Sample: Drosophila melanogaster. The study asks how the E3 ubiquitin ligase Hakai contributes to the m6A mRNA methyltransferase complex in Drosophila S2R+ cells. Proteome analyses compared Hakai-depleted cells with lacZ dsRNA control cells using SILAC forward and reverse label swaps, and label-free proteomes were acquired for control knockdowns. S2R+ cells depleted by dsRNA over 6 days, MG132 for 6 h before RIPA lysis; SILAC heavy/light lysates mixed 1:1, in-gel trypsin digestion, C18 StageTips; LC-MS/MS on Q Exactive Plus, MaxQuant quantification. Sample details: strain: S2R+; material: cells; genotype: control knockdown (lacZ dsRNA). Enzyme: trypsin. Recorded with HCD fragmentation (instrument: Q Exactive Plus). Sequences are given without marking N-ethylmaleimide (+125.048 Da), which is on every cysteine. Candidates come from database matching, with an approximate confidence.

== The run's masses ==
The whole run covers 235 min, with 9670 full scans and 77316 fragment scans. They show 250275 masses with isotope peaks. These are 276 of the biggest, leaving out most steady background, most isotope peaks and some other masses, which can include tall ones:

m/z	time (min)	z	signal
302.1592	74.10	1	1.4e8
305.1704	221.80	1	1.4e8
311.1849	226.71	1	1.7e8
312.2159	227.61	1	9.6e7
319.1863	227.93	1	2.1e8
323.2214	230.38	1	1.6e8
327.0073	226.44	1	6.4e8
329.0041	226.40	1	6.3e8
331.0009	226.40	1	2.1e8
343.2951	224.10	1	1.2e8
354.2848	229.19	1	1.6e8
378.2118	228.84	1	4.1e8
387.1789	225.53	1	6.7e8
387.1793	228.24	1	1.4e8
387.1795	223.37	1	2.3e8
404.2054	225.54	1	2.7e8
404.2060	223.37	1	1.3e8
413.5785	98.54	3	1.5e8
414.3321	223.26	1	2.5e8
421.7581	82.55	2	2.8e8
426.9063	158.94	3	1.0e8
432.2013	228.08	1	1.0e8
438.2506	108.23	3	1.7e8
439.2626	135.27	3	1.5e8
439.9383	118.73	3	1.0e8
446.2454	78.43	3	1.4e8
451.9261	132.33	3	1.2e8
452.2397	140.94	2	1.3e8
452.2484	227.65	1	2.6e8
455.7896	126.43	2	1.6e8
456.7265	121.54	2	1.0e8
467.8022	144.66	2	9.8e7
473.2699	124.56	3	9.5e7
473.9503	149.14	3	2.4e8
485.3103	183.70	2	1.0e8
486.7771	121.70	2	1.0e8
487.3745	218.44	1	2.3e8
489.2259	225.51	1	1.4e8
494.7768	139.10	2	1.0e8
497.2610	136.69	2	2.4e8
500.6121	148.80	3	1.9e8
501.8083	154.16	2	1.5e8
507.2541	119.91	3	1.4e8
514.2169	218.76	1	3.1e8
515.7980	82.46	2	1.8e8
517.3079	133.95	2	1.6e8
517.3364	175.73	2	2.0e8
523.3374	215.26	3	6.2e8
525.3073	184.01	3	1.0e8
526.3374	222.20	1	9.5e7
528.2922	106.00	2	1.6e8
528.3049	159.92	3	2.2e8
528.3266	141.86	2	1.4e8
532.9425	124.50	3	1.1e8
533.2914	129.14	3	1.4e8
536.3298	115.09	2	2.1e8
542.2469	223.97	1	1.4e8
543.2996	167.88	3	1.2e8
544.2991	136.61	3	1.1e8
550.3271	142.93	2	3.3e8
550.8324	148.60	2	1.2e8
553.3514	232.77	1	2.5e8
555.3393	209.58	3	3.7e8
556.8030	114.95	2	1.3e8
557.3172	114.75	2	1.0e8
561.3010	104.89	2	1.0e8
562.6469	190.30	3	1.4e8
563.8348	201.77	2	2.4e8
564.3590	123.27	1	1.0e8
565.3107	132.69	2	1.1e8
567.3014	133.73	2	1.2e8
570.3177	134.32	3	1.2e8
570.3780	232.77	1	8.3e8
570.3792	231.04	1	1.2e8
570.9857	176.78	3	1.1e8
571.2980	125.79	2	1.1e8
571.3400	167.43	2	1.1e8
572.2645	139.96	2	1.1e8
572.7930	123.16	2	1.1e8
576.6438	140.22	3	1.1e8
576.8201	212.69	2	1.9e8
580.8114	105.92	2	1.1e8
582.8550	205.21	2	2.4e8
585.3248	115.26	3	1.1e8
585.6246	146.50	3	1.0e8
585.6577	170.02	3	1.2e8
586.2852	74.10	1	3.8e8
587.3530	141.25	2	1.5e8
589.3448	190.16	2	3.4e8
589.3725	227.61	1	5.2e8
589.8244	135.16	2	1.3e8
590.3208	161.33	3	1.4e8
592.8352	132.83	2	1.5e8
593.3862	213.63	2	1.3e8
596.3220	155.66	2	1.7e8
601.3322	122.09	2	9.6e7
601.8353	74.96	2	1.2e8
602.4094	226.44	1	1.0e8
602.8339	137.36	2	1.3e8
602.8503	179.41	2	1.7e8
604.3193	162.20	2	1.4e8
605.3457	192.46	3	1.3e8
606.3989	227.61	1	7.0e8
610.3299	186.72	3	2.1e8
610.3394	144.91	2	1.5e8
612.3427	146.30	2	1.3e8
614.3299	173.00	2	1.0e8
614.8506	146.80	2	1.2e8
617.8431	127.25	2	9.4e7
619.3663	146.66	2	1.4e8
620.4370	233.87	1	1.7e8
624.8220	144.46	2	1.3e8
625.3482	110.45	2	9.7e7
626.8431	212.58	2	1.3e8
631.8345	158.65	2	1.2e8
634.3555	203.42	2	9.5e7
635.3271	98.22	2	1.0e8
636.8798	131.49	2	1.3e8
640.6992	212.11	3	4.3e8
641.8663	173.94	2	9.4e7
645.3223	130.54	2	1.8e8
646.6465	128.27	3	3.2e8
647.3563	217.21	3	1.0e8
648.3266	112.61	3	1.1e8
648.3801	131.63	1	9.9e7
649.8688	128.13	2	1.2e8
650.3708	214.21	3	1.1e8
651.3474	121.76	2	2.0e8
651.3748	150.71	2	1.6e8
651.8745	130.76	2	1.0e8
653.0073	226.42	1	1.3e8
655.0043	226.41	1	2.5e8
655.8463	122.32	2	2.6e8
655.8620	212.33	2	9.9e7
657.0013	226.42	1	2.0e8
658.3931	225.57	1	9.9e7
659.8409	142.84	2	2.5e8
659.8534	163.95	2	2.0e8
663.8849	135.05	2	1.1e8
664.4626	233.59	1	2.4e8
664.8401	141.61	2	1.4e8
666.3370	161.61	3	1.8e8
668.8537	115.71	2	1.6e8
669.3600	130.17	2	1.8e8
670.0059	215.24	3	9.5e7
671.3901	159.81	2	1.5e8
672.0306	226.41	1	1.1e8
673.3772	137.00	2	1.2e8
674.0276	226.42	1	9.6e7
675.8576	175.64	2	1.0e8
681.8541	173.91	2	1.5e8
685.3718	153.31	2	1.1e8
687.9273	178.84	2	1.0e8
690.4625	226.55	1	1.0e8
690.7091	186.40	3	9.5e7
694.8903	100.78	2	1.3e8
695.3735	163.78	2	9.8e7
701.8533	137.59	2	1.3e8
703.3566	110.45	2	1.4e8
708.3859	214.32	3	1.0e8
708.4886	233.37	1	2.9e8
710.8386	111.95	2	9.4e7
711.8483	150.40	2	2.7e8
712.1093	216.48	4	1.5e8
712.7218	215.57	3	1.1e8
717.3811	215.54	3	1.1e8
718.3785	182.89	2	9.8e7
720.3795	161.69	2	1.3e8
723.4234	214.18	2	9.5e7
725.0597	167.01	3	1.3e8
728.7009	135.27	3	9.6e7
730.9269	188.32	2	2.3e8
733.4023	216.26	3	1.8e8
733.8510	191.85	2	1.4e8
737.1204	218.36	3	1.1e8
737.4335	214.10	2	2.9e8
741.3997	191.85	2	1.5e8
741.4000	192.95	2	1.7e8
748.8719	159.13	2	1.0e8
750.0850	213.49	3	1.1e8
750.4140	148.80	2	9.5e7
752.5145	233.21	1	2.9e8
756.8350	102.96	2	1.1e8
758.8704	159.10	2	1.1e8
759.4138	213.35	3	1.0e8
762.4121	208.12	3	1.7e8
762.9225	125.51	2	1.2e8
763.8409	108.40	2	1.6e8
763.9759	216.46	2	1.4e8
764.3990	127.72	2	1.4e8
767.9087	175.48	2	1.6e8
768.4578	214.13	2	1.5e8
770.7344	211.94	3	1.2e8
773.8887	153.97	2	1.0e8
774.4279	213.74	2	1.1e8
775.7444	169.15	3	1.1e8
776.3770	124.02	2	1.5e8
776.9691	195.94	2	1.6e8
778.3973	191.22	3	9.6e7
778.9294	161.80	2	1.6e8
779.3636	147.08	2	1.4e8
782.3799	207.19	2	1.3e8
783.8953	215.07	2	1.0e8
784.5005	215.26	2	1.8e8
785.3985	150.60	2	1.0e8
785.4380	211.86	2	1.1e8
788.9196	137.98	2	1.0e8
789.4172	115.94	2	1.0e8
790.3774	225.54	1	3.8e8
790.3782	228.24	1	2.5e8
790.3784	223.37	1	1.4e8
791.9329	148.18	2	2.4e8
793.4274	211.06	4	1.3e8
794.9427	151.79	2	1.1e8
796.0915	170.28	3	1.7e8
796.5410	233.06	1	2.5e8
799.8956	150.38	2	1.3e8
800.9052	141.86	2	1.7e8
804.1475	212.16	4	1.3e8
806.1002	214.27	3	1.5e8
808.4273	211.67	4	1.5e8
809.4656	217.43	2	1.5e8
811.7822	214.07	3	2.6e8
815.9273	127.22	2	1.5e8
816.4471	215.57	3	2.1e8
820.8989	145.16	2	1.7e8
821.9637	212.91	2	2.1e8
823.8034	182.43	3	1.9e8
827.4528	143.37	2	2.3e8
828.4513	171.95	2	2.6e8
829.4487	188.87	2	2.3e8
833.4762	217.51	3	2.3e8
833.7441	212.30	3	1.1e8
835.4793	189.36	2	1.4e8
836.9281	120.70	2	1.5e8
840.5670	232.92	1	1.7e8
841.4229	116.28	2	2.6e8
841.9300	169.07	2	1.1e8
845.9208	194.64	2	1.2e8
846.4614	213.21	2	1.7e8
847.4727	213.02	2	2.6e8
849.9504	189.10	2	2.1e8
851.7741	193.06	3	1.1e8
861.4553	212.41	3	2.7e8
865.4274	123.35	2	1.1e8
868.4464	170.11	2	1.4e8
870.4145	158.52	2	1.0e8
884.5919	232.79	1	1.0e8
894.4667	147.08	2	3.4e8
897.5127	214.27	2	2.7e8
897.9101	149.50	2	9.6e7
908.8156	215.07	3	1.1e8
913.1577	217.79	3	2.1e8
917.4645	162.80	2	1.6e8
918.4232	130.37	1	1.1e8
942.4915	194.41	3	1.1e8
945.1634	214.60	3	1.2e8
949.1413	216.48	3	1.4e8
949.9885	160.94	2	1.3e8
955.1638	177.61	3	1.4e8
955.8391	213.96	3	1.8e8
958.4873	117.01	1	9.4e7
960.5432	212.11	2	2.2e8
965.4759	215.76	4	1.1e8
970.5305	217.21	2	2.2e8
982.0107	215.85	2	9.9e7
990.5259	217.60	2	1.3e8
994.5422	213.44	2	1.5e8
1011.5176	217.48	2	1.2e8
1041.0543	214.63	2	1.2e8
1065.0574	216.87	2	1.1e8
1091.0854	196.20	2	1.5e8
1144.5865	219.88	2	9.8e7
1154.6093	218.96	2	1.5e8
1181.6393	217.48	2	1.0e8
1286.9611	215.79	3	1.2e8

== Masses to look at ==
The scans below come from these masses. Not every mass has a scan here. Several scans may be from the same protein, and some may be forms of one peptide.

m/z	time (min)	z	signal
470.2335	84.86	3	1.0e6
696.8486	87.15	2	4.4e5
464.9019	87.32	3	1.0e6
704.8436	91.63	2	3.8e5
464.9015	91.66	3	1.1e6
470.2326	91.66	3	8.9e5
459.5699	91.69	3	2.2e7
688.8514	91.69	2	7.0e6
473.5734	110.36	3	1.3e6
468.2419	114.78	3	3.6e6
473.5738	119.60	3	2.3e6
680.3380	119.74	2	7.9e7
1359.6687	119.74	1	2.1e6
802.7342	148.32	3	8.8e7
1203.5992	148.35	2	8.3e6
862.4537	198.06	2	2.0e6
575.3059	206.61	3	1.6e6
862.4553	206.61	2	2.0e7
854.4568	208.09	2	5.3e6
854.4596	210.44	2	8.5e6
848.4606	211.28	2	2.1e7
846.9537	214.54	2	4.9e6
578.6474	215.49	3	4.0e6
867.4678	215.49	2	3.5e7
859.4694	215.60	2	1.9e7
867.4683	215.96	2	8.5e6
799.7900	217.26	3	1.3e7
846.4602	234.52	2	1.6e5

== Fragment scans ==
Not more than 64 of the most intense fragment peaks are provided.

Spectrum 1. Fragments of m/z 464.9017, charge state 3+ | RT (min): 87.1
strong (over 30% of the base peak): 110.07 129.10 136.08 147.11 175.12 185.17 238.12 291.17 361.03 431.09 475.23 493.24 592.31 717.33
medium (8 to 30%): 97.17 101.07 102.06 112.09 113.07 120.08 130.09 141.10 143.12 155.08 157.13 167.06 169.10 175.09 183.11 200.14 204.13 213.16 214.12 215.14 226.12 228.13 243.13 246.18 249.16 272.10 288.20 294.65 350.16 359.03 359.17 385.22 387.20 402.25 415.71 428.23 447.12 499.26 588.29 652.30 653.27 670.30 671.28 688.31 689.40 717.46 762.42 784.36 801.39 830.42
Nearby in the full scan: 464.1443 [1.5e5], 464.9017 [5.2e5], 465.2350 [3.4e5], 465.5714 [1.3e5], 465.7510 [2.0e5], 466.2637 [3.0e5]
Top hit: QYHTTGLVW(+15.99)SGK
ID confidence: 90%
Assigned peaks:
mz,ion
147.11,y1+
204.13,y2+
291.17,y3+
493.24,y4+
592.31,y5+
762.42,y7+
688.31,b6+
801.39,b7+
129.10,y1-H2O+
130.09,y1-NH3+
475.23,y4-H2O+
238.12,y4-H2O++
670.30,b6-H2O+
671.28,b6-NH3+
784.36,b7-NH3+
101.07,a1+
185.17,int(LV-CO)
213.16,int(LV)
110.07,imm(H)
136.08,imm(Y)

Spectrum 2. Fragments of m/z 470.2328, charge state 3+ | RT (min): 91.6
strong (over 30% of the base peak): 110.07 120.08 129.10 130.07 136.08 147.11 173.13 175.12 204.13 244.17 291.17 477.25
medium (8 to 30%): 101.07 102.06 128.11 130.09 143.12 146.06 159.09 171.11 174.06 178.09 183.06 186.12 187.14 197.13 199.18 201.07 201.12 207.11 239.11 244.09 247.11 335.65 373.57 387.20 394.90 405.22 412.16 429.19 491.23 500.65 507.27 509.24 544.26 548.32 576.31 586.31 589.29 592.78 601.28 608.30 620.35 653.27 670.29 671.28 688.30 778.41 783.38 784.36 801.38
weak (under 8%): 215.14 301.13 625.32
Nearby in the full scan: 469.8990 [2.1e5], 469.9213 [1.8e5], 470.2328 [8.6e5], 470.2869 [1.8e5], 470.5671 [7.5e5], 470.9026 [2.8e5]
Against scan 1, the neutral mass is about 15.99 Da heavier. Shared peaks include scan 1's b6+, b7+, y1+, y2+ and y3+. Shifted by that mass: scan 1's y4+ to 509.24, y5+ to 608.30, y7+ to 778.41.
Top hit: QYHTTGLVW(+31.99)SGK
ID confidence: 90%
Assigned peaks:
mz,ion
147.11,y1+
204.13,y2+
291.17,y3+
509.24,y4+
608.30,y5+
778.41,y7+
429.19,b3+
688.30,b6+
801.38,b7+
129.10,y1-H2O+
130.09,y1-NH3+
186.12,y2-H2O+
491.23,y4-H2O+
412.16,b3-NH3+
670.29,b6-H2O+
671.28,b6-NH3+
335.65,b6-H2O++
783.38,b7-H2O+
784.36,b7-NH3+
101.07,a1+
110.07,imm(H)
136.08,imm(Y)
159.09,imm(W)

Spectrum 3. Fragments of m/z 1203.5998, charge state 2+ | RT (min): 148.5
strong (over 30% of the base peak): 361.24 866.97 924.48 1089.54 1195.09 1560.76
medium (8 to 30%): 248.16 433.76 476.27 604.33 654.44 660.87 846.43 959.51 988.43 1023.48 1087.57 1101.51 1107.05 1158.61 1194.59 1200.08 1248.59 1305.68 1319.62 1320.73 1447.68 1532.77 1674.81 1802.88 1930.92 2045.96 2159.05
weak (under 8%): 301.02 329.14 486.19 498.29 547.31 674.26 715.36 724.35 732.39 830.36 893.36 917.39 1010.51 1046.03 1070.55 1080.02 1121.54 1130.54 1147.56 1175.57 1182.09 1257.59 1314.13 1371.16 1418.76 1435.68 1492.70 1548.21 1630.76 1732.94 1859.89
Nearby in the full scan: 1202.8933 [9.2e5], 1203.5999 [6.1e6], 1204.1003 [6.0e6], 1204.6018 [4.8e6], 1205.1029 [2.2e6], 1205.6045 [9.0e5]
Top hit: LDSAGDDRSALFAQINQGADITK
ID confidence: 99%
Assigned peaks:
mz,ion
248.16,y2+
361.24,y3+
476.27,y4+
547.31,y5+
604.33,y6+
732.39,y7+
846.43,y8+
959.51,y9+
1087.57,y10+
1158.61,y11+
1305.68,y12+
1418.76,y13+
1732.94,y16+
866.97,y16++
924.48,y17++
1010.51,y19++
1046.03,y20++
1089.54,y21++
674.26,b7+
830.36,b8+
917.39,b9+
988.43,b10+
1101.51,b11+
1248.59,b12+
1319.62,b13+
1447.68,b14+
724.35,b14++
1560.76,b15+
1674.81,b16+
1802.88,b17+
1859.89,b18+
1930.92,b19+
2045.96,b20+
1023.48,b20++
2159.05,b21+
1080.02,b21++
1130.54,b22++
715.36,y7-NH3+
1070.55,y10-NH3+
1121.54,b22-H2O++
1532.77,a15+
1194.59,prec-H2O++
1195.09,prec-NH3++

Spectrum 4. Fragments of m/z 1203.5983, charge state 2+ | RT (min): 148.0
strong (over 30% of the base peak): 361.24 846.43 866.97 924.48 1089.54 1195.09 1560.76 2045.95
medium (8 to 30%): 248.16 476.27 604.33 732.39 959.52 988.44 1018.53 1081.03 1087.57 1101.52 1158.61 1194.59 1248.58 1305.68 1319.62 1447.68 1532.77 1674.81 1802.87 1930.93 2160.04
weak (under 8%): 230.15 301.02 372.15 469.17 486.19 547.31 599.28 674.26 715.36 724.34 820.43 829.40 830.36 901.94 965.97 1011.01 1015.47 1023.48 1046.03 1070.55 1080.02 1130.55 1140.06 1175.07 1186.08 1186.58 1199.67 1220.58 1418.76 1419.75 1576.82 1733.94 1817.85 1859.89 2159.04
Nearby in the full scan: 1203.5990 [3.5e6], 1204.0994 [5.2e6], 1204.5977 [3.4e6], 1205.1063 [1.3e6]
The same precursor as scan 3 and at about the same time. The peaks in common include scan 3's y10+, y11+, y12+, y13+, y16++, y17++, y20++ and y21++.
Top hit: LDSAGDDRSALFAQINQGADITK
ID confidence: 99%
Assigned peaks:
mz,ion
248.16,y2+
361.24,y3+
476.27,y4+
547.31,y5+
604.33,y6+
732.39,y7+
846.43,y8+
959.52,y9+
1087.57,y10+
1158.61,y11+
1305.68,y12+
1418.76,y13+
1576.82,y15+
866.97,y16++
924.48,y17++
1046.03,y20++
1089.54,y21++
674.26,b7+
830.36,b8+
988.44,b10+
1101.52,b11+
1248.58,b12+
1319.62,b13+
1447.68,b14+
724.34,b14++
1560.76,b15+
1674.81,b16+
1802.87,b17+
901.94,b17++
1859.89,b18+
1930.93,b19+
965.97,b19++
2045.95,b20+
1023.48,b20++
2159.04,b21+
1080.02,b21++
1130.55,b22++
230.15,y2-H2O+
715.36,y7-NH3+
829.40,y8-NH3+
1070.55,y10-NH3+
1081.03,y21-NH3++
1532.77,a15+
1194.59,prec-H2O++
1195.09,prec-NH3++
372.15,int(QGAD)
2160.04,b21+ isotope

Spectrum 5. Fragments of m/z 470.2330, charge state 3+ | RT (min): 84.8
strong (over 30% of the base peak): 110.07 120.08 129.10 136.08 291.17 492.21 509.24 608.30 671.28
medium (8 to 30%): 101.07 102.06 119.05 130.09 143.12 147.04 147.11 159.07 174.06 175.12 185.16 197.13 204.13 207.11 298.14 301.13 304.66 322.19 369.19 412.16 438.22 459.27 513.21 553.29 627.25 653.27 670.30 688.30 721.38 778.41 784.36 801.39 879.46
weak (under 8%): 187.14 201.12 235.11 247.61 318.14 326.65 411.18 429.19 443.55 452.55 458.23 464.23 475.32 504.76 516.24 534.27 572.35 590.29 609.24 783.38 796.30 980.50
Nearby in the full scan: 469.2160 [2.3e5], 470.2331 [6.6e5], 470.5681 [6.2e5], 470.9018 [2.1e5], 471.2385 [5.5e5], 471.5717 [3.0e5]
The same precursor as scan 2, but 7 min earlier. Recurring here: that scan's b6+, b7+, y1+, y2+, y3+, y4+, y5+ and y7+.
Top hit: QYHTTGLVW(+31.99)SGK
ID confidence: 90%
Assigned peaks:
mz,ion
147.11,y1+
204.13,y2+
291.17,y3+
509.24,y4+
608.30,y5+
304.66,y5++
721.38,y6+
778.41,y7+
879.46,y8+
980.50,y9+
429.19,b3+
688.30,b6+
801.39,b7+
129.10,y1-H2O+
130.09,y1-NH3+
492.21,y4-NH3+
590.29,y5-H2O+
411.18,b3-H2O+
412.16,b3-NH3+
513.21,b4-NH3+
670.30,b6-H2O+
671.28,b6-NH3+
783.38,b7-H2O+
784.36,b7-NH3+
101.07,a1+
464.23,prec-H2O+++
301.13,int(YH)
318.14,int(VW(+31.99))
110.07,imm(H)
136.08,imm(Y)

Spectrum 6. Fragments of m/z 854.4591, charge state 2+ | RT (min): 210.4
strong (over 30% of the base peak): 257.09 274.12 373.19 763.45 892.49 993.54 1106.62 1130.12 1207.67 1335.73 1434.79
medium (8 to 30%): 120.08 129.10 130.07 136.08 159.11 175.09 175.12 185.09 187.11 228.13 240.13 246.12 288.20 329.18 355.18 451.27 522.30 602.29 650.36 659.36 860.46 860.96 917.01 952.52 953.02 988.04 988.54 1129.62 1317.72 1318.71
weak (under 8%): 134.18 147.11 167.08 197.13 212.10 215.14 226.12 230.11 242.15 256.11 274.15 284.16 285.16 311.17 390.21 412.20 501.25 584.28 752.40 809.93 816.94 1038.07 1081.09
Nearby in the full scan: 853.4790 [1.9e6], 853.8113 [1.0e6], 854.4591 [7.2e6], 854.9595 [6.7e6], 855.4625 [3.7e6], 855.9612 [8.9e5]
Top hit: AW(+15.99)VQTLTELQAYIR
ID confidence: 75%
Next best: another sequence or form (confidence 25%)
Assigned peaks:
mz,ion
175.12,y1+
288.20,y2+
451.27,y3+
522.30,y4+
650.36,y5+
763.45,y6+
892.49,y7+
993.54,y8+
1106.62,y9+
1207.67,y10+
1335.73,y11+
1434.79,y12+
274.12,b2+
373.19,b3+
501.25,b4+
602.29,b5+
1317.72,y11-H2O+
1318.71,y11-NH3+
659.36,y11-H2O++
809.93,y13-H2O++
256.11,b2-H2O+
355.18,b3-H2O+
584.28,b5-H2O+
246.12,a2+
197.13,int(TL-H2O)
212.10,int(QT-H2O)
215.14,int(TL)
228.13,int(VQ)
230.11,int(QT)
242.15,int(LQ)
311.17,int(VQT-H2O)
329.18,int(VQT)
136.08,imm(Y)

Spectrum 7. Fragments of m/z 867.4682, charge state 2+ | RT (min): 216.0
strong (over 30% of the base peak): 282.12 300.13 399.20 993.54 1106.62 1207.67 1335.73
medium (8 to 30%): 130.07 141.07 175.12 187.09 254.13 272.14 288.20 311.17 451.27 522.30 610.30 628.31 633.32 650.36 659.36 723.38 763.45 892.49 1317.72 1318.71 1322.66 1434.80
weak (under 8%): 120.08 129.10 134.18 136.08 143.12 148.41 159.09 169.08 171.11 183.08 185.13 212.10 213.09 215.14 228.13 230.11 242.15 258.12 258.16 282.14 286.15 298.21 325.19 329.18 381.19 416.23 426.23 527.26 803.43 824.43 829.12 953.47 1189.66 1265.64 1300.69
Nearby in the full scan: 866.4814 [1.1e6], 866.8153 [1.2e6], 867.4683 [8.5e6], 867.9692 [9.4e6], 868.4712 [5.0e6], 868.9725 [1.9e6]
Top hit: (+42.01)-AWVQTLTELQAYIR
ID confidence: 75%
Next best: another sequence or form (confidence 25%)
Assigned peaks:
mz,ion
175.12,y1+
288.20,y2+
451.27,y3+
522.30,y4+
650.36,y5+
763.45,y6+
892.49,y7+
993.54,y8+
1106.62,y9+
1207.67,y10+
1335.73,y11+
1434.80,y12+
300.13,b2+
399.20,b3+
527.26,b4+
628.31,b5+
1189.66,y10-H2O+
1317.72,y11-H2O+
1318.71,y11-NH3+
659.36,y11-H2O++
282.12,b2-H2O+
381.19,b3-H2O+
610.30,b5-H2O+
723.38,b6-H2O+
824.43,b7-H2O+
953.47,b8-H2O+
1265.64,b11-H2O+
272.14,a2+
212.10,int(QT-H2O)
215.14,int(TL)
228.13,int(VQ)
230.11,int(QT)
242.15,int(LQ)
258.16,int(WV-CO)
286.15,int(WV)
311.17,int(VQT-H2O)
329.18,int(VQT)
136.08,imm(Y)
159.09,imm(W)

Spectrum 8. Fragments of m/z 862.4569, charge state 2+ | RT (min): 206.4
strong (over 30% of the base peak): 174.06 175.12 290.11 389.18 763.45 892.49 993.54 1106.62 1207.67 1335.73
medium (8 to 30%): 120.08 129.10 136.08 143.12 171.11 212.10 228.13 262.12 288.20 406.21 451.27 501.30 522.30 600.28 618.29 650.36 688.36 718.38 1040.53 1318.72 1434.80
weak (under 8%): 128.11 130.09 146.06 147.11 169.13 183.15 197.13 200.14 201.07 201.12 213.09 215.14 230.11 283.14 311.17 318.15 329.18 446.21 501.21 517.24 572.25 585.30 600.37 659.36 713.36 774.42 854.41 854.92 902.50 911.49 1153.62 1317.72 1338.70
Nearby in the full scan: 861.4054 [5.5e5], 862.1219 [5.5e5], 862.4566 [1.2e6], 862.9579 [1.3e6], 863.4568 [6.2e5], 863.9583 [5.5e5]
Top hit: AW(+31.99)VQTLTELQAYIR
ID confidence: 90%
Assigned peaks:
mz,ion
175.12,y1+
288.20,y2+
451.27,y3+
522.30,y4+
650.36,y5+
763.45,y6+
892.49,y7+
993.54,y8+
1106.62,y9+
1207.67,y10+
1335.73,y11+
1434.80,y12+
290.11,b2+
389.18,b3+
517.24,b4+
618.29,b5+
1317.72,y11-H2O+
659.36,y11-H2O++
600.28,b5-H2O+
713.36,b6-H2O+
262.12,a2+
197.13,int(TL-H2O)
200.14,int(VQ-CO)
212.10,int(QT-H2O)
215.14,int(TL)
228.13,int(VQ)
230.11,int(QT)
311.17,int(VQT-H2O)
318.15,int(W(+31.99)V)
329.18,int(VQT)
446.21,int(W(+31.99)VQ)
136.08,imm(Y)
1318.72,y11-H2O+ isotope

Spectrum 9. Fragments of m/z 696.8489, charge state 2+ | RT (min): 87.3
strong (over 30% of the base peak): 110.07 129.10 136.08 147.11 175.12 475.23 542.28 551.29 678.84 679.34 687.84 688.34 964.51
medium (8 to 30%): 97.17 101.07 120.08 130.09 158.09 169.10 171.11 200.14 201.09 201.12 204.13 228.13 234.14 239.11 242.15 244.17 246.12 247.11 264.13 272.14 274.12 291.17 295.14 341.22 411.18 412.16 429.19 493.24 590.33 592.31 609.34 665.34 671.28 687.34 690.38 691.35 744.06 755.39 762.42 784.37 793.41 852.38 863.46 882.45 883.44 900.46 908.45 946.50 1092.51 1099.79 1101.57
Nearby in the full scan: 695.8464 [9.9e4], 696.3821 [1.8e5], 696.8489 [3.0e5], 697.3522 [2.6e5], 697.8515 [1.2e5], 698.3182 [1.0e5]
The same neutral mass as scan 1, in a different charge state and at about the same time. Recurring here: scan 1's y1+, y2+, y3+, y4+, y5+ and y7+.
Top hit: QYHTTGLVW(+15.99)SGK
ID confidence: 90%
Assigned peaks:
mz,ion
147.11,y1+
204.13,y2+
291.17,y3+
493.24,y4+
592.31,y5+
762.42,y7+
863.46,y8+
964.51,y9+
1101.57,y10+
551.29,y10++
429.19,b3+
900.46,b8+
129.10,y1-H2O+
130.09,y1-NH3+
475.23,y4-H2O+
946.50,y9-H2O+
542.28,y10-H2O++
274.12,b2-H2O+
411.18,b3-H2O+
412.16,b3-NH3+
671.28,b6-NH3+
784.37,b7-NH3+
882.45,b8-H2O+
883.44,b8-NH3+
101.07,a1+
264.13,a2+
687.84,prec-H2O++
688.34,prec-NH3++
171.11,int(GL)
239.11,int(HT)
110.07,imm(H)
136.08,imm(Y)

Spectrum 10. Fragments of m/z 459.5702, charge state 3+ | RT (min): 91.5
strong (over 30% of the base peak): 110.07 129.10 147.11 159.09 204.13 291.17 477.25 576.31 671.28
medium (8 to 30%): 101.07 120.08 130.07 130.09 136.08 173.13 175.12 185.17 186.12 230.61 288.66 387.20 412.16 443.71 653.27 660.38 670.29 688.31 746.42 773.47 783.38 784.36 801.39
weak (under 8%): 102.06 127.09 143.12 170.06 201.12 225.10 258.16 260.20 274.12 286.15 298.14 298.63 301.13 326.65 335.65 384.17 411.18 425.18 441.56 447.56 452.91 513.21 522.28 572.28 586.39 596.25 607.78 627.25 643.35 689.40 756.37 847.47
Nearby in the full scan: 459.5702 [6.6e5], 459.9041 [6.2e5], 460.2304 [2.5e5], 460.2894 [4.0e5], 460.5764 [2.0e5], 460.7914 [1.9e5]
Against scan 9, the neutral mass is about 15.99 Da lighter. Shared peaks include that scan's y1+, y2+ and y3+. Moved by the same mass: that scan's y4+ to 477.25, y5+ to 576.31, y7+ to 746.42, y8+ to 847.47.
Top hit: QYHTTGLVWSGK
ID confidence: 99%
Assigned peaks:
mz,ion
147.11,y1+
204.13,y2+
291.17,y3+
477.25,y4+
576.31,y5+
288.66,y5++
689.40,y6+
746.42,y7+
847.47,y8+
688.31,b6+
801.39,b7+
129.10,y1-H2O+
130.09,y1-NH3+
186.12,y2-H2O+
230.61,y4-NH3++
274.12,b2-H2O+
411.18,b3-H2O+
412.16,b3-NH3+
513.21,b4-NH3+
670.29,b6-H2O+
671.28,b6-NH3+
335.65,b6-H2O++
783.38,b7-H2O+
784.36,b7-NH3+
101.07,a1+
258.16,int(VW-CO)
286.15,int(VW)
301.13,int(YH)
110.07,imm(H)
136.08,imm(Y)
159.09,imm(W)

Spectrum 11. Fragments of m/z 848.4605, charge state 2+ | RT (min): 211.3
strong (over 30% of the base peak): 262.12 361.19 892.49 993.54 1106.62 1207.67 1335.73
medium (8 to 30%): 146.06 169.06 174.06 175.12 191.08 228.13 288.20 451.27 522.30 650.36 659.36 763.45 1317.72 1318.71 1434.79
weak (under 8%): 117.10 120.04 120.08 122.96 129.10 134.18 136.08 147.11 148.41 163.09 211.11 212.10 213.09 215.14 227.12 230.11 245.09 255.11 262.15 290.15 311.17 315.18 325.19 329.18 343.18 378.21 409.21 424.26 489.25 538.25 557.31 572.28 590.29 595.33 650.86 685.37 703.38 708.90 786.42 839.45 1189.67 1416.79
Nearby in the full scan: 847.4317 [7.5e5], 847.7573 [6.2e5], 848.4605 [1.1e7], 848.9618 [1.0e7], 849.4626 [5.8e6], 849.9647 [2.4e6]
Against scan 8, the neutral mass is about 27.99 Da lighter. The peaks in common include scan 8's y5+, y6+, y7+, y8+, y9+, y10+, y11+ and y12+. Shifted by that mass: scan 8's b2+ to 262.12, b3+ to 361.19, b4+ to 489.25, b5+ to 590.29.
Top hit: AW(+3.99)VQTLTELQAYIR
ID confidence: 90%
Assigned peaks:
mz,ion
175.12,y1+
288.20,y2+
451.27,y3+
522.30,y4+
650.36,y5+
763.45,y6+
892.49,y7+
993.54,y8+
1106.62,y9+
1207.67,y10+
1335.73,y11+
1434.79,y12+
262.12,b2+
361.19,b3+
489.25,b4+
590.29,b5+
703.38,b6+
1189.67,y10-H2O+
595.33,y10-H2O++
1317.72,y11-H2O+
1318.71,y11-NH3+
659.36,y11-H2O++
1416.79,y12-H2O+
708.90,y12-H2O++
343.18,b3-H2O+
572.28,b5-H2O+
685.37,b6-H2O+
786.42,b7-H2O+
839.45,prec-H2O++
212.10,int(QT-H2O)
215.14,int(TL)
228.13,int(VQ)
230.11,int(QT)
262.15,int(W(+3.99)V-CO)
290.15,int(W(+3.99)V)
311.17,int(VQT-H2O)
329.18,int(VQT)
136.08,imm(Y)

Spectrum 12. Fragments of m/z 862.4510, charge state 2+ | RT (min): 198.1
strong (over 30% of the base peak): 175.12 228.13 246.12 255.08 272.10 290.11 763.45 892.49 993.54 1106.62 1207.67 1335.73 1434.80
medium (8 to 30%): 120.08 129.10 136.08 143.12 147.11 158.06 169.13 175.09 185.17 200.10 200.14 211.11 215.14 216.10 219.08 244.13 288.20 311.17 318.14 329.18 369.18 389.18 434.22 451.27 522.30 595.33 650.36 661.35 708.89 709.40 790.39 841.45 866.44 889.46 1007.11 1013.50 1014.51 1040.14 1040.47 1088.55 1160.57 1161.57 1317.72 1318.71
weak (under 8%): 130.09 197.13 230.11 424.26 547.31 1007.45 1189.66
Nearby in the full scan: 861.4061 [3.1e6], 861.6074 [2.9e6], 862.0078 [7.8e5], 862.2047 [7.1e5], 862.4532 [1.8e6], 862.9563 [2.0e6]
The same precursor as scan 8, but 8 min earlier. Shared peaks include scan 8's y5+, y6+, y7+, y8+, y9+, y10+, y11+ and y12+.
Top hit: AW(+31.99)VQTLTELQAYIR
ID confidence: 90%
Assigned peaks:
mz,ion
175.12,y1+
288.20,y2+
451.27,y3+
522.30,y4+
650.36,y5+
763.45,y6+
892.49,y7+
993.54,y8+
1106.62,y9+
1207.67,y10+
1335.73,y11+
1434.80,y12+
290.11,b2+
389.18,b3+
1189.66,y10-H2O+
595.33,y10-H2O++
1317.72,y11-H2O+
1318.71,y11-NH3+
708.89,y12-H2O++
272.10,b2-H2O+
197.13,int(TL-H2O)
200.10,int(QA)
200.14,int(VQ-CO)
215.14,int(TL)
228.13,int(VQ)
230.11,int(QT)
311.17,int(VQT-H2O)
318.14,int(W(+31.99)V)
329.18,int(VQT)
136.08,imm(Y)
709.40,y12-H2O++ isotope

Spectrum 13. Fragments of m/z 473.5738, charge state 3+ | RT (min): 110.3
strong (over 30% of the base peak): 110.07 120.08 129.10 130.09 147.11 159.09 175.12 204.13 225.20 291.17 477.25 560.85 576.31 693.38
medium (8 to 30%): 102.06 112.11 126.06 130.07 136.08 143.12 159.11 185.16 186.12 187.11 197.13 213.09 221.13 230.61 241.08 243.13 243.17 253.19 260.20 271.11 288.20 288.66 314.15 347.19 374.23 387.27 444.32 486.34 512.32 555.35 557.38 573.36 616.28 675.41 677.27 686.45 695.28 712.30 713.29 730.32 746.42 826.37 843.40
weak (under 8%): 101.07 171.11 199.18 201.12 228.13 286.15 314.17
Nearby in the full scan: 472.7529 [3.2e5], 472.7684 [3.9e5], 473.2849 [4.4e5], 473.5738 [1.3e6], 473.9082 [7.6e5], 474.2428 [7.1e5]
Compared with scan 10, this peptide measures about 42.01 Da heavier. The peaks in common include scan 10's y1+, y2+, y3+, y4+, y5+, y5++ and y7+. Shifted by that mass: scan 10's b6+ to 730.32, b7+ to 843.40.
Top hit: (+42.01)-QYHTTGLVWSGK
ID confidence: 60%
Next best: another sequence or form (confidence 40%)
Assigned peaks:
mz,ion
147.11,y1+
204.13,y2+
291.17,y3+
477.25,y4+
576.31,y5+
288.66,y5++
746.42,y7+
730.32,b6+
843.40,b7+
129.10,y1-H2O+
130.09,y1-NH3+
186.12,y2-H2O+
187.11,y2-NH3+
230.61,y4-NH3++
712.30,b6-H2O+
713.29,b6-NH3+
826.37,b7-NH3+
143.12,int(GL-CO)
171.11,int(GL)
286.15,int(VW)
101.07,imm(Q)
110.07,imm(H)
136.08,imm(Y)
159.09,imm(W)

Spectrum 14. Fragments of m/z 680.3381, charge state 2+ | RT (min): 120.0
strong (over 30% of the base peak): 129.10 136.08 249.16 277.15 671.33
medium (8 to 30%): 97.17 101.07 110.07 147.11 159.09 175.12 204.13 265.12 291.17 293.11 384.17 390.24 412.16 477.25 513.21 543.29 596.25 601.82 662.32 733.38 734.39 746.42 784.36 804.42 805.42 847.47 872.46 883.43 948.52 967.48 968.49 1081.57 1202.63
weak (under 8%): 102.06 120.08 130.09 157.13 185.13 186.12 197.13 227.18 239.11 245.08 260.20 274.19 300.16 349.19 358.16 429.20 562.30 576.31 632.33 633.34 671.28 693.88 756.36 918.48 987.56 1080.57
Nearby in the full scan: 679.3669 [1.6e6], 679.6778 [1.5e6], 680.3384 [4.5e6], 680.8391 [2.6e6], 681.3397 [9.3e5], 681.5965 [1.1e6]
Compared with scan 10, the neutral mass is about 17.03 Da lighter. Shared peaks include that scan's y1+, y2+, y3+, y4+, y5+, y7+ and y8+. Shifted by that mass: that scan's b6+ to 671.28, b7+ to 784.36.
Top hit: (-17.03)-QYHTTGLVWSGK
ID confidence: 99%
Assigned peaks:
mz,ion
147.11,y1+
204.13,y2+
291.17,y3+
477.25,y4+
576.31,y5+
746.42,y7+
847.47,y8+
948.52,y9+
543.29,y10++
412.16,b3+
513.21,b4+
671.28,b6+
784.36,b7+
883.43,b8+
129.10,y1-H2O+
130.09,y1-NH3+
186.12,y2-H2O+
596.25,b5-H2O+
384.17,a3+
756.36,a7+
671.33,prec-H2O++
239.11,int(HT)
101.07,imm(Q)
110.07,imm(H)
136.08,imm(Y)
159.09,imm(W)

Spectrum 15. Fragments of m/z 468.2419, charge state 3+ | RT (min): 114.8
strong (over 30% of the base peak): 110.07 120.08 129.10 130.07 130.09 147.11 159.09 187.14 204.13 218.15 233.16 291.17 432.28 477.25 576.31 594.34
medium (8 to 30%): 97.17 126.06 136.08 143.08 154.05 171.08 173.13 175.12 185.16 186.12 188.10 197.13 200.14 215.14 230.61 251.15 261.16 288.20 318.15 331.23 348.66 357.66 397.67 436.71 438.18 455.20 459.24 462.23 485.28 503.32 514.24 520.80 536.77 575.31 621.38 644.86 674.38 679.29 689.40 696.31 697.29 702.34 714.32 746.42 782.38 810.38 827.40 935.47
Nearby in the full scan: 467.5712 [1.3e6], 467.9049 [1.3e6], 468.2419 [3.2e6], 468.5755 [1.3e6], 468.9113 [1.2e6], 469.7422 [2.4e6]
Relative to scan 10, the neutral mass is about 26.02 Da heavier. Shared peaks include that scan's y1+, y2+, y3+, y4+, y5+, y6+ and y7+. Shifted by that mass: scan 10's b6+ to 714.32, b7+ to 827.40.
Top hit: (+26.02)-QYHTTGLVWSGK
ID confidence: 80%
Next best: another sequence or form (confidence 20%)
Assigned peaks:
mz,ion
147.11,y1+
204.13,y2+
291.17,y3+
477.25,y4+
576.31,y5+
689.40,y6+
746.42,y7+
318.15,b2+
455.20,b3+
714.32,b6+
357.66,b6++
827.40,b7+
129.10,y1-H2O+
130.09,y1-NH3+
186.12,y2-H2O+
459.24,y4-H2O+
230.61,y4-NH3++
438.18,b3-NH3+
696.31,b6-H2O+
697.29,b6-NH3+
348.66,b6-H2O++
810.38,b7-NH3+
110.07,imm(H)
136.08,imm(Y)
159.09,imm(W)

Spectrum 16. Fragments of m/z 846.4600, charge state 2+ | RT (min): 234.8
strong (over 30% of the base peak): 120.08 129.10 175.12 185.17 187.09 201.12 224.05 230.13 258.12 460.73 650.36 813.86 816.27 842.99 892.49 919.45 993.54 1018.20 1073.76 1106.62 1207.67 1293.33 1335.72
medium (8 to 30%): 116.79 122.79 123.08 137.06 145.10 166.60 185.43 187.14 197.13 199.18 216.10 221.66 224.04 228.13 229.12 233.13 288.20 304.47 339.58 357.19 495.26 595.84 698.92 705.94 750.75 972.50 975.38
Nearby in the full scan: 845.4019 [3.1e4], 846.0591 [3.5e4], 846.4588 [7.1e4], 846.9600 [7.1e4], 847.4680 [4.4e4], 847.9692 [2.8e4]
Relative to scan 11, this peptide measures about 4.00 Da lighter. The peaks in common include scan 11's y1+, y2+, y5+, y7+, y8+, y9+, y10+ and y11+. Shifted by that mass: scan 11's b2+ to 258.12, b3+ to 357.19.
Top hit: AWVQTLTELQAYIR
ID confidence: 99%
Assigned peaks:
mz,ion
175.12,y1+
288.20,y2+
650.36,y5+
892.49,y7+
993.54,y8+
1106.62,y9+
1207.67,y10+
1335.72,y11+
258.12,b2+
357.19,b3+
230.13,a2+

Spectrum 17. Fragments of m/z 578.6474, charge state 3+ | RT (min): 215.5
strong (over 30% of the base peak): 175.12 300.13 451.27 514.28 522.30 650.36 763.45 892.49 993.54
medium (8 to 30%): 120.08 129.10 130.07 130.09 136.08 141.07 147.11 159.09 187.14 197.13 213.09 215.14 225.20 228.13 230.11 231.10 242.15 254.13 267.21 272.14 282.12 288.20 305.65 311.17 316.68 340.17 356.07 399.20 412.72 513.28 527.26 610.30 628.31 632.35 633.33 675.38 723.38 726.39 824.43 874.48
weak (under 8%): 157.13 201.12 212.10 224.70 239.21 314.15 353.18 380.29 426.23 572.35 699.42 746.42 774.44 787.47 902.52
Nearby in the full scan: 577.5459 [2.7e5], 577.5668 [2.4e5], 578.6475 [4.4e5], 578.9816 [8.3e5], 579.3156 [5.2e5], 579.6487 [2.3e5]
Against scan 16, this peptide measures about 42.01 Da heavier. Recurring here: that scan's y1+, y2+, y5+, y7+ and y8+. Shifted by that mass: scan 16's b2+ to 300.13, b3+ to 399.20.
Top hit: (+42.01)-AWVQTLTELQAYIR
ID confidence: 85%
Next best: another sequence or form (confidence 15%)
Assigned peaks:
mz,ion
175.12,y1+
288.20,y2+
451.27,y3+
522.30,y4+
650.36,y5+
763.45,y6+
892.49,y7+
993.54,y8+
300.13,b2+
399.20,b3+
527.26,b4+
628.31,b5+
633.33,y5-NH3+
746.42,y6-NH3+
874.48,y7-H2O+
282.12,b2-H2O+
610.30,b5-H2O+
723.38,b6-H2O+
824.43,b7-H2O+
272.14,a2+
187.14,int(TL-CO)
197.13,int(TL-H2O)
212.10,int(QT-H2O)
213.09,int(TE-H2O)
215.14,int(TL)
228.13,int(VQ)
230.11,int(QT)
231.10,int(TE)
242.15,int(LQ)
136.08,imm(Y)
159.09,imm(W)

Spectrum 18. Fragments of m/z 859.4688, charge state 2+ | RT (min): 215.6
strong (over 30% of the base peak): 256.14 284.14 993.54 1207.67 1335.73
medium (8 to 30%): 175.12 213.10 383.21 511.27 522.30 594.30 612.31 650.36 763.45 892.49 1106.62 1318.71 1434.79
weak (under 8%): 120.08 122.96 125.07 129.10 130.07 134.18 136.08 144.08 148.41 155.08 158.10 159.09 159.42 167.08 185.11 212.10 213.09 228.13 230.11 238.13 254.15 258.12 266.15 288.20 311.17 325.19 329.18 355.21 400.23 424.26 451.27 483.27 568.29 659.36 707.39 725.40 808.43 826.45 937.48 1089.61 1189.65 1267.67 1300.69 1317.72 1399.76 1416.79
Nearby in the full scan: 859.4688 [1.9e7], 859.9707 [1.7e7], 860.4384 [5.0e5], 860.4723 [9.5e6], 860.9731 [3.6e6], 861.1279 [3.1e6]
Relative to scan 16, this peptide measures about 26.02 Da heavier. Recurring here: that scan's y1+, y2+, y5+, y7+, y8+, y9+, y10+ and y11+. Moved by the same mass: scan 16's b2+ to 284.14, b3+ to 383.21.
Top hit: (+26.02)-AWVQTLTELQAYIR
ID confidence: 80%
Next best: another sequence or form (confidence 20%)
Assigned peaks:
mz,ion
175.12,y1+
288.20,y2+
451.27,y3+
522.30,y4+
650.36,y5+
763.45,y6+
892.49,y7+
993.54,y8+
1106.62,y9+
1207.67,y10+
1335.73,y11+
1434.79,y12+
284.14,b2+
383.21,b3+
511.27,b4+
612.31,b5+
725.40,b6+
826.45,b7+
1267.67,b11+
1189.65,y10-H2O+
1317.72,y11-H2O+
1318.71,y11-NH3+
659.36,y11-H2O++
1416.79,y12-H2O+
594.30,b5-H2O+
707.39,b6-H2O+
808.43,b7-H2O+
937.48,b8-H2O+
256.14,a2+
355.21,a3+
483.27,a4+
212.10,int(QT-H2O)
228.13,int(VQ)
230.11,int(QT)
311.17,int(VQT-H2O)
329.18,int(VQT)
136.08,imm(Y)
159.09,imm(W)

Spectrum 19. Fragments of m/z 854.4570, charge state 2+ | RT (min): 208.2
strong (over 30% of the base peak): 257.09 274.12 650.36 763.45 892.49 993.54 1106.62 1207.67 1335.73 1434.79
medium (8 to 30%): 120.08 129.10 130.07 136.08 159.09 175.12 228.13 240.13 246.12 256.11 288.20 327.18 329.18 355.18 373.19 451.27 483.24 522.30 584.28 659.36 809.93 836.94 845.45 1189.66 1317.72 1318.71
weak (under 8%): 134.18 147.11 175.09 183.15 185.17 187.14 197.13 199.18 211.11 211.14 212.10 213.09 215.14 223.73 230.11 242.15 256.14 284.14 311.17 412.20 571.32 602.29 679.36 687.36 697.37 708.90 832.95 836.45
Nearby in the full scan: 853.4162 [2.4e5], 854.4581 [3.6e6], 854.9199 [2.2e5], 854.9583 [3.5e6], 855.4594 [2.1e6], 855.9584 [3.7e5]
Relative to scan 16, this peptide measures about 15.99 Da heavier. Recurring here: that scan's y1+, y2+, y5+, y7+, y8+, y9+, y10+ and y11+. Shifted by that mass: scan 16's b2+ to 274.12, b3+ to 373.19.
Top hit: AW(+15.99)VQTLTELQAYIR
ID confidence: 75%
Next best: another sequence or form (confidence 25%)
Assigned peaks:
mz,ion
175.12,y1+
288.20,y2+
451.27,y3+
522.30,y4+
650.36,y5+
763.45,y6+
892.49,y7+
993.54,y8+
1106.62,y9+
1207.67,y10+
1335.73,y11+
1434.79,y12+
274.12,b2+
373.19,b3+
602.29,b5+
1189.66,y10-H2O+
1317.72,y11-H2O+
1318.71,y11-NH3+
659.36,y11-H2O++
708.90,y12-H2O++
809.93,y13-H2O++
256.11,b2-H2O+
355.18,b3-H2O+
483.24,b4-H2O+
584.28,b5-H2O+
697.37,b6-H2O+
246.12,a2+
845.45,prec-H2O++
187.14,int(TL-CO)
197.13,int(TL-H2O)
212.10,int(QT-H2O)
215.14,int(TL)
228.13,int(VQ)
230.11,int(QT)
242.15,int(LQ)
311.17,int(VQT-H2O)
329.18,int(VQT)
136.08,imm(Y)
159.09,imm(W)

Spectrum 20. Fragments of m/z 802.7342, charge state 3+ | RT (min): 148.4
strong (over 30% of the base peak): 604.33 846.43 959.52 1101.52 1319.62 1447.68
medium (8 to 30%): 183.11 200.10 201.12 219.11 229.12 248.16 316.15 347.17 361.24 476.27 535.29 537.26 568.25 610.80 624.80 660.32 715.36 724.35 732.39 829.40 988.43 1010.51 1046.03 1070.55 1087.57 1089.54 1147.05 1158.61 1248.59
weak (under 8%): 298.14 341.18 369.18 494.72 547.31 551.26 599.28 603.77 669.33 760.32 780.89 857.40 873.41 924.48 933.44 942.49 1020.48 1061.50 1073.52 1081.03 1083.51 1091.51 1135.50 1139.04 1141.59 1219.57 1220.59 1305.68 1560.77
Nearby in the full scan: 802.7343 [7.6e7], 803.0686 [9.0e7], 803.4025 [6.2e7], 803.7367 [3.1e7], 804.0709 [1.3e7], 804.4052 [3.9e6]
Same neutral mass as scan 4, in a different charge state and at about the same time. Recurring here: scan 4's y8+, y9+, y10+, y11+, y12+, y17++, y20++ and y21++.
Top hit: LDSAGDDRSALFAQINQGADITK
ID confidence: 99%
Assigned peaks:
mz,ion
248.16,y2+
361.24,y3+
476.27,y4+
547.31,y5+
604.33,y6+
732.39,y7+
846.43,y8+
959.52,y9+
1087.57,y10+
1158.61,y11+
1305.68,y12+
924.48,y17++
1010.51,y19++
1046.03,y20++
1089.54,y21++
1147.05,y22++
229.12,b2+
316.15,b3+
988.43,b10+
494.72,b10++
1101.52,b11+
551.26,b11++
1248.59,b12+
624.80,b12++
1319.62,b13+
660.32,b13++
1447.68,b14+
724.35,b14++
1560.77,b15+
780.89,b15++
715.36,y7-NH3+
829.40,y8-NH3+
942.49,y9-NH3+
1070.55,y10-NH3+
535.29,y10-H2O++
1141.59,y11-NH3+
1081.03,y21-NH3++
298.14,b3-H2O+
369.18,b4-H2O+
1083.51,b11-H2O+
201.12,a2+
1073.52,a11+
1220.59,a12+
200.10,int(AQ)
219.11,int(FA)
347.17,int(FAQ)

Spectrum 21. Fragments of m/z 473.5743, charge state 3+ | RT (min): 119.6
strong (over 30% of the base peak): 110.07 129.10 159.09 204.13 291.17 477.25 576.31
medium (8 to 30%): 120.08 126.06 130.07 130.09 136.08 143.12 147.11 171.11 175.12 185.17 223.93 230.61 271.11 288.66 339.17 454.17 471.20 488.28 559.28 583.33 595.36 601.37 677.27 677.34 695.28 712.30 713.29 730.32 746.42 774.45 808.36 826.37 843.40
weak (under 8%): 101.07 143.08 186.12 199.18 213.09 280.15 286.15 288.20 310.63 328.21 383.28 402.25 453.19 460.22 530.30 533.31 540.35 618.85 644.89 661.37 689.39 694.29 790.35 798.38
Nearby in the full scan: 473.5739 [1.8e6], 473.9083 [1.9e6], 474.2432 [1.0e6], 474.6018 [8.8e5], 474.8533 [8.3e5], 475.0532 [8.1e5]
Relative to scan 10, the neutral mass is about 42.01 Da heavier. The peaks in common include that scan's y1+, y2+, y3+, y4+, y5+, y5++, y6+ and y7+. Moved by the same mass: that scan's b6+ to 730.32, b7+ to 843.40.
Top hit: (+42.01)-QYHTTGLVWSGK
ID confidence: 70%
Next best: another sequence or form (confidence 30%)
Assigned peaks:
mz,ion
147.11,y1+
204.13,y2+
291.17,y3+
477.25,y4+
576.31,y5+
288.66,y5++
689.39,y6+
746.42,y7+
471.20,b3+
730.32,b6+
843.40,b7+
129.10,y1-H2O+
130.09,y1-NH3+
186.12,y2-H2O+
460.22,y4-NH3+
230.61,y4-NH3++
280.15,y5-NH3++
453.19,b3-H2O+
454.17,b3-NH3+
712.30,b6-H2O+
713.29,b6-NH3+
826.37,b7-NH3+
143.08,a1+
143.12,int(GL-CO)
171.11,int(GL)
286.15,int(VW)
101.07,imm(Q)
110.07,imm(H)
136.08,imm(Y)
159.09,imm(W)

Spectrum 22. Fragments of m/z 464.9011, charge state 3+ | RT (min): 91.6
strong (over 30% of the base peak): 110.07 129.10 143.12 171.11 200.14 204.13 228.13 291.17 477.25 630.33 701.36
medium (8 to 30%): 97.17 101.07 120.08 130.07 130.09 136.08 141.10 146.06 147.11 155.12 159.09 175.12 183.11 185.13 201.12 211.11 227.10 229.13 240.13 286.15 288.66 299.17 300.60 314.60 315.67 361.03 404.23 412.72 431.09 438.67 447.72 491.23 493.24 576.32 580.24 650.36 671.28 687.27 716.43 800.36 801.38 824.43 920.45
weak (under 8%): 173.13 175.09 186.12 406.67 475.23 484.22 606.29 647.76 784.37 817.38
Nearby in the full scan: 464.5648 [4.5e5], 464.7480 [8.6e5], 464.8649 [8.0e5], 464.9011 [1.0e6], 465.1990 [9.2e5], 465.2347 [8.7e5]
Top hit: QYH(+15.99)TTGLVWSGK
ID confidence: 30%
Next best: another sequence or form (confidence 70%)
Assigned peaks:
mz,ion
147.11,y1+
204.13,y2+
291.17,y3+
477.25,y4+
576.32,y5+
288.66,y5++
817.38,b7+
129.10,y1-H2O+
130.09,y1-NH3+
186.12,y2-H2O+
687.27,b6-NH3+
800.36,b7-NH3+
101.07,a1+
110.07,imm(H)
136.08,imm(Y)
159.09,imm(W)

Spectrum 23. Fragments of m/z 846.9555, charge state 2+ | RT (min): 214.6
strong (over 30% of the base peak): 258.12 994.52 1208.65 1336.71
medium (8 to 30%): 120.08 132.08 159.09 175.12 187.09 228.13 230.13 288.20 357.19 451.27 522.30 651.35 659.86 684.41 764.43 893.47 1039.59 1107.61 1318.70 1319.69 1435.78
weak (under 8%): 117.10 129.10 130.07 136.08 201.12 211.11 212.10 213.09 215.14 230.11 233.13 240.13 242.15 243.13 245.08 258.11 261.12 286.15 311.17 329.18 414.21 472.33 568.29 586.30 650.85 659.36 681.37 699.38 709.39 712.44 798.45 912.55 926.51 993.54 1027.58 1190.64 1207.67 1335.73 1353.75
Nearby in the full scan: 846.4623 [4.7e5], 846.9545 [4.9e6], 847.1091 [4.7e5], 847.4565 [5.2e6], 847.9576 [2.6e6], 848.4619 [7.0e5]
Relative to scan 16, the neutral mass is about 0.99 Da heavier. Recurring here: that scan's b2+, b3+, y1+ and y2+. Shifted by that mass: scan 16's y5+ to 651.35, y7+ to 893.47, y8+ to 994.52, y9+ to 1107.61, y10+ to 1208.65.
Top hit: AWVQTLTELQ(+0.98)AYIR
ID confidence: 99%
Assigned peaks:
mz,ion
175.12,y1+
288.20,y2+
451.27,y3+
522.30,y4+
651.35,y5+
764.43,y6+
893.47,y7+
994.52,y8+
1107.61,y9+
1208.65,y10+
1336.71,y11+
1435.78,y12+
258.12,b2+
357.19,b3+
586.30,b5+
699.38,b6+
1190.64,y10-H2O+
1318.70,y11-H2O+
1319.69,y11-NH3+
659.86,y11-H2O++
709.39,y12-H2O++
568.29,b5-H2O+
681.37,b6-H2O+
230.13,a2+
212.10,int(QT-H2O)
215.14,int(TL)
228.13,int(VQ)
230.11,int(QT)
243.13,int(EL)
286.15,int(WV)
311.17,int(VQT-H2O)
329.18,int(VQT)
414.21,int(WVQ)
136.08,imm(Y)
159.09,imm(W)

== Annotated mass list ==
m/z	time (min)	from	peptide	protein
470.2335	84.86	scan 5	QYHTTGLVW(+31.99)SGK	capt
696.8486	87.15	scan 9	QYHTTGLVW(+15.99)SGK	capt
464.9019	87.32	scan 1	QYHTTGLVW(+15.99)SGK	capt
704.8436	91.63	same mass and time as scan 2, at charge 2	QYHTTGLVW(+31.99)SGK	capt
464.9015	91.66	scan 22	QYH(+15.99)TTGLVWSGK (only a guess)	capt, if the peptide is right
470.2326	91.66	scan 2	QYHTTGLVW(+31.99)SGK	capt
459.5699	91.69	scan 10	QYHTTGLVWSGK	capt
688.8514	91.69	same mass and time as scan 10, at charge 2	QYHTTGLVWSGK	capt
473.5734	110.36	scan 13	(+42.01)-QYHTTGLVWSGK (uncertain)	capt, if the peptide is right
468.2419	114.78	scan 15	(+26.02)-QYHTTGLVWSGK (uncertain)	capt, if the peptide is right
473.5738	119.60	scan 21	(+42.01)-QYHTTGLVWSGK (uncertain)	capt, if the peptide is right
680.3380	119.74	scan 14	(-17.03)-QYHTTGLVWSGK	capt
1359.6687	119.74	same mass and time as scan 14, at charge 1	(-17.03)-QYHTTGLVWSGK	capt
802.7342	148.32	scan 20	LDSAGDDRSALFAQINQGADITK	capt
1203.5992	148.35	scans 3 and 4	LDSAGDDRSALFAQINQGADITK	capt
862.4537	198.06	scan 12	AW(+31.99)VQTLTELQAYIR	capt
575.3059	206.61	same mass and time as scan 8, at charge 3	AW(+31.99)VQTLTELQAYIR	capt
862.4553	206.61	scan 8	AW(+31.99)VQTLTELQAYIR	capt
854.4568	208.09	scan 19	AW(+15.99)VQTLTELQAYIR (uncertain)	capt, if the peptide is right
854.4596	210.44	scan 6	AW(+15.99)VQTLTELQAYIR (uncertain)	capt, if the peptide is right
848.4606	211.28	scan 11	AW(+3.99)VQTLTELQAYIR	capt
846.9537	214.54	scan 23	AWVQTLTELQ(+0.98)AYIR	capt
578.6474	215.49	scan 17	(+42.01)-AWVQTLTELQAYIR	capt
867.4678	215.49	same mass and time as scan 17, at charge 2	(+42.01)-AWVQTLTELQAYIR	capt
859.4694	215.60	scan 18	(+26.02)-AWVQTLTELQAYIR (uncertain)	capt, if the peptide is right
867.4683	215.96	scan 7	(+42.01)-AWVQTLTELQAYIR (uncertain)	capt, if the peptide is right
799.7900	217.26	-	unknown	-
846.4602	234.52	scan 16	AWVQTLTELQAYIR	capt

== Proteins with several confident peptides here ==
- Scans 1, 2, 3, 4, 5, 8, 9, 10, 11, 12, 14, 16, 17, 20 and 23: 3 peptides of Adenylyl cyclase-associated protein (capt, Q9VPX6). These scans cover residues 503-528 and 559-581 of its 783 residues. Scans 6, 7, 13, 15, 18, 19, 21 and 22 may belong here too.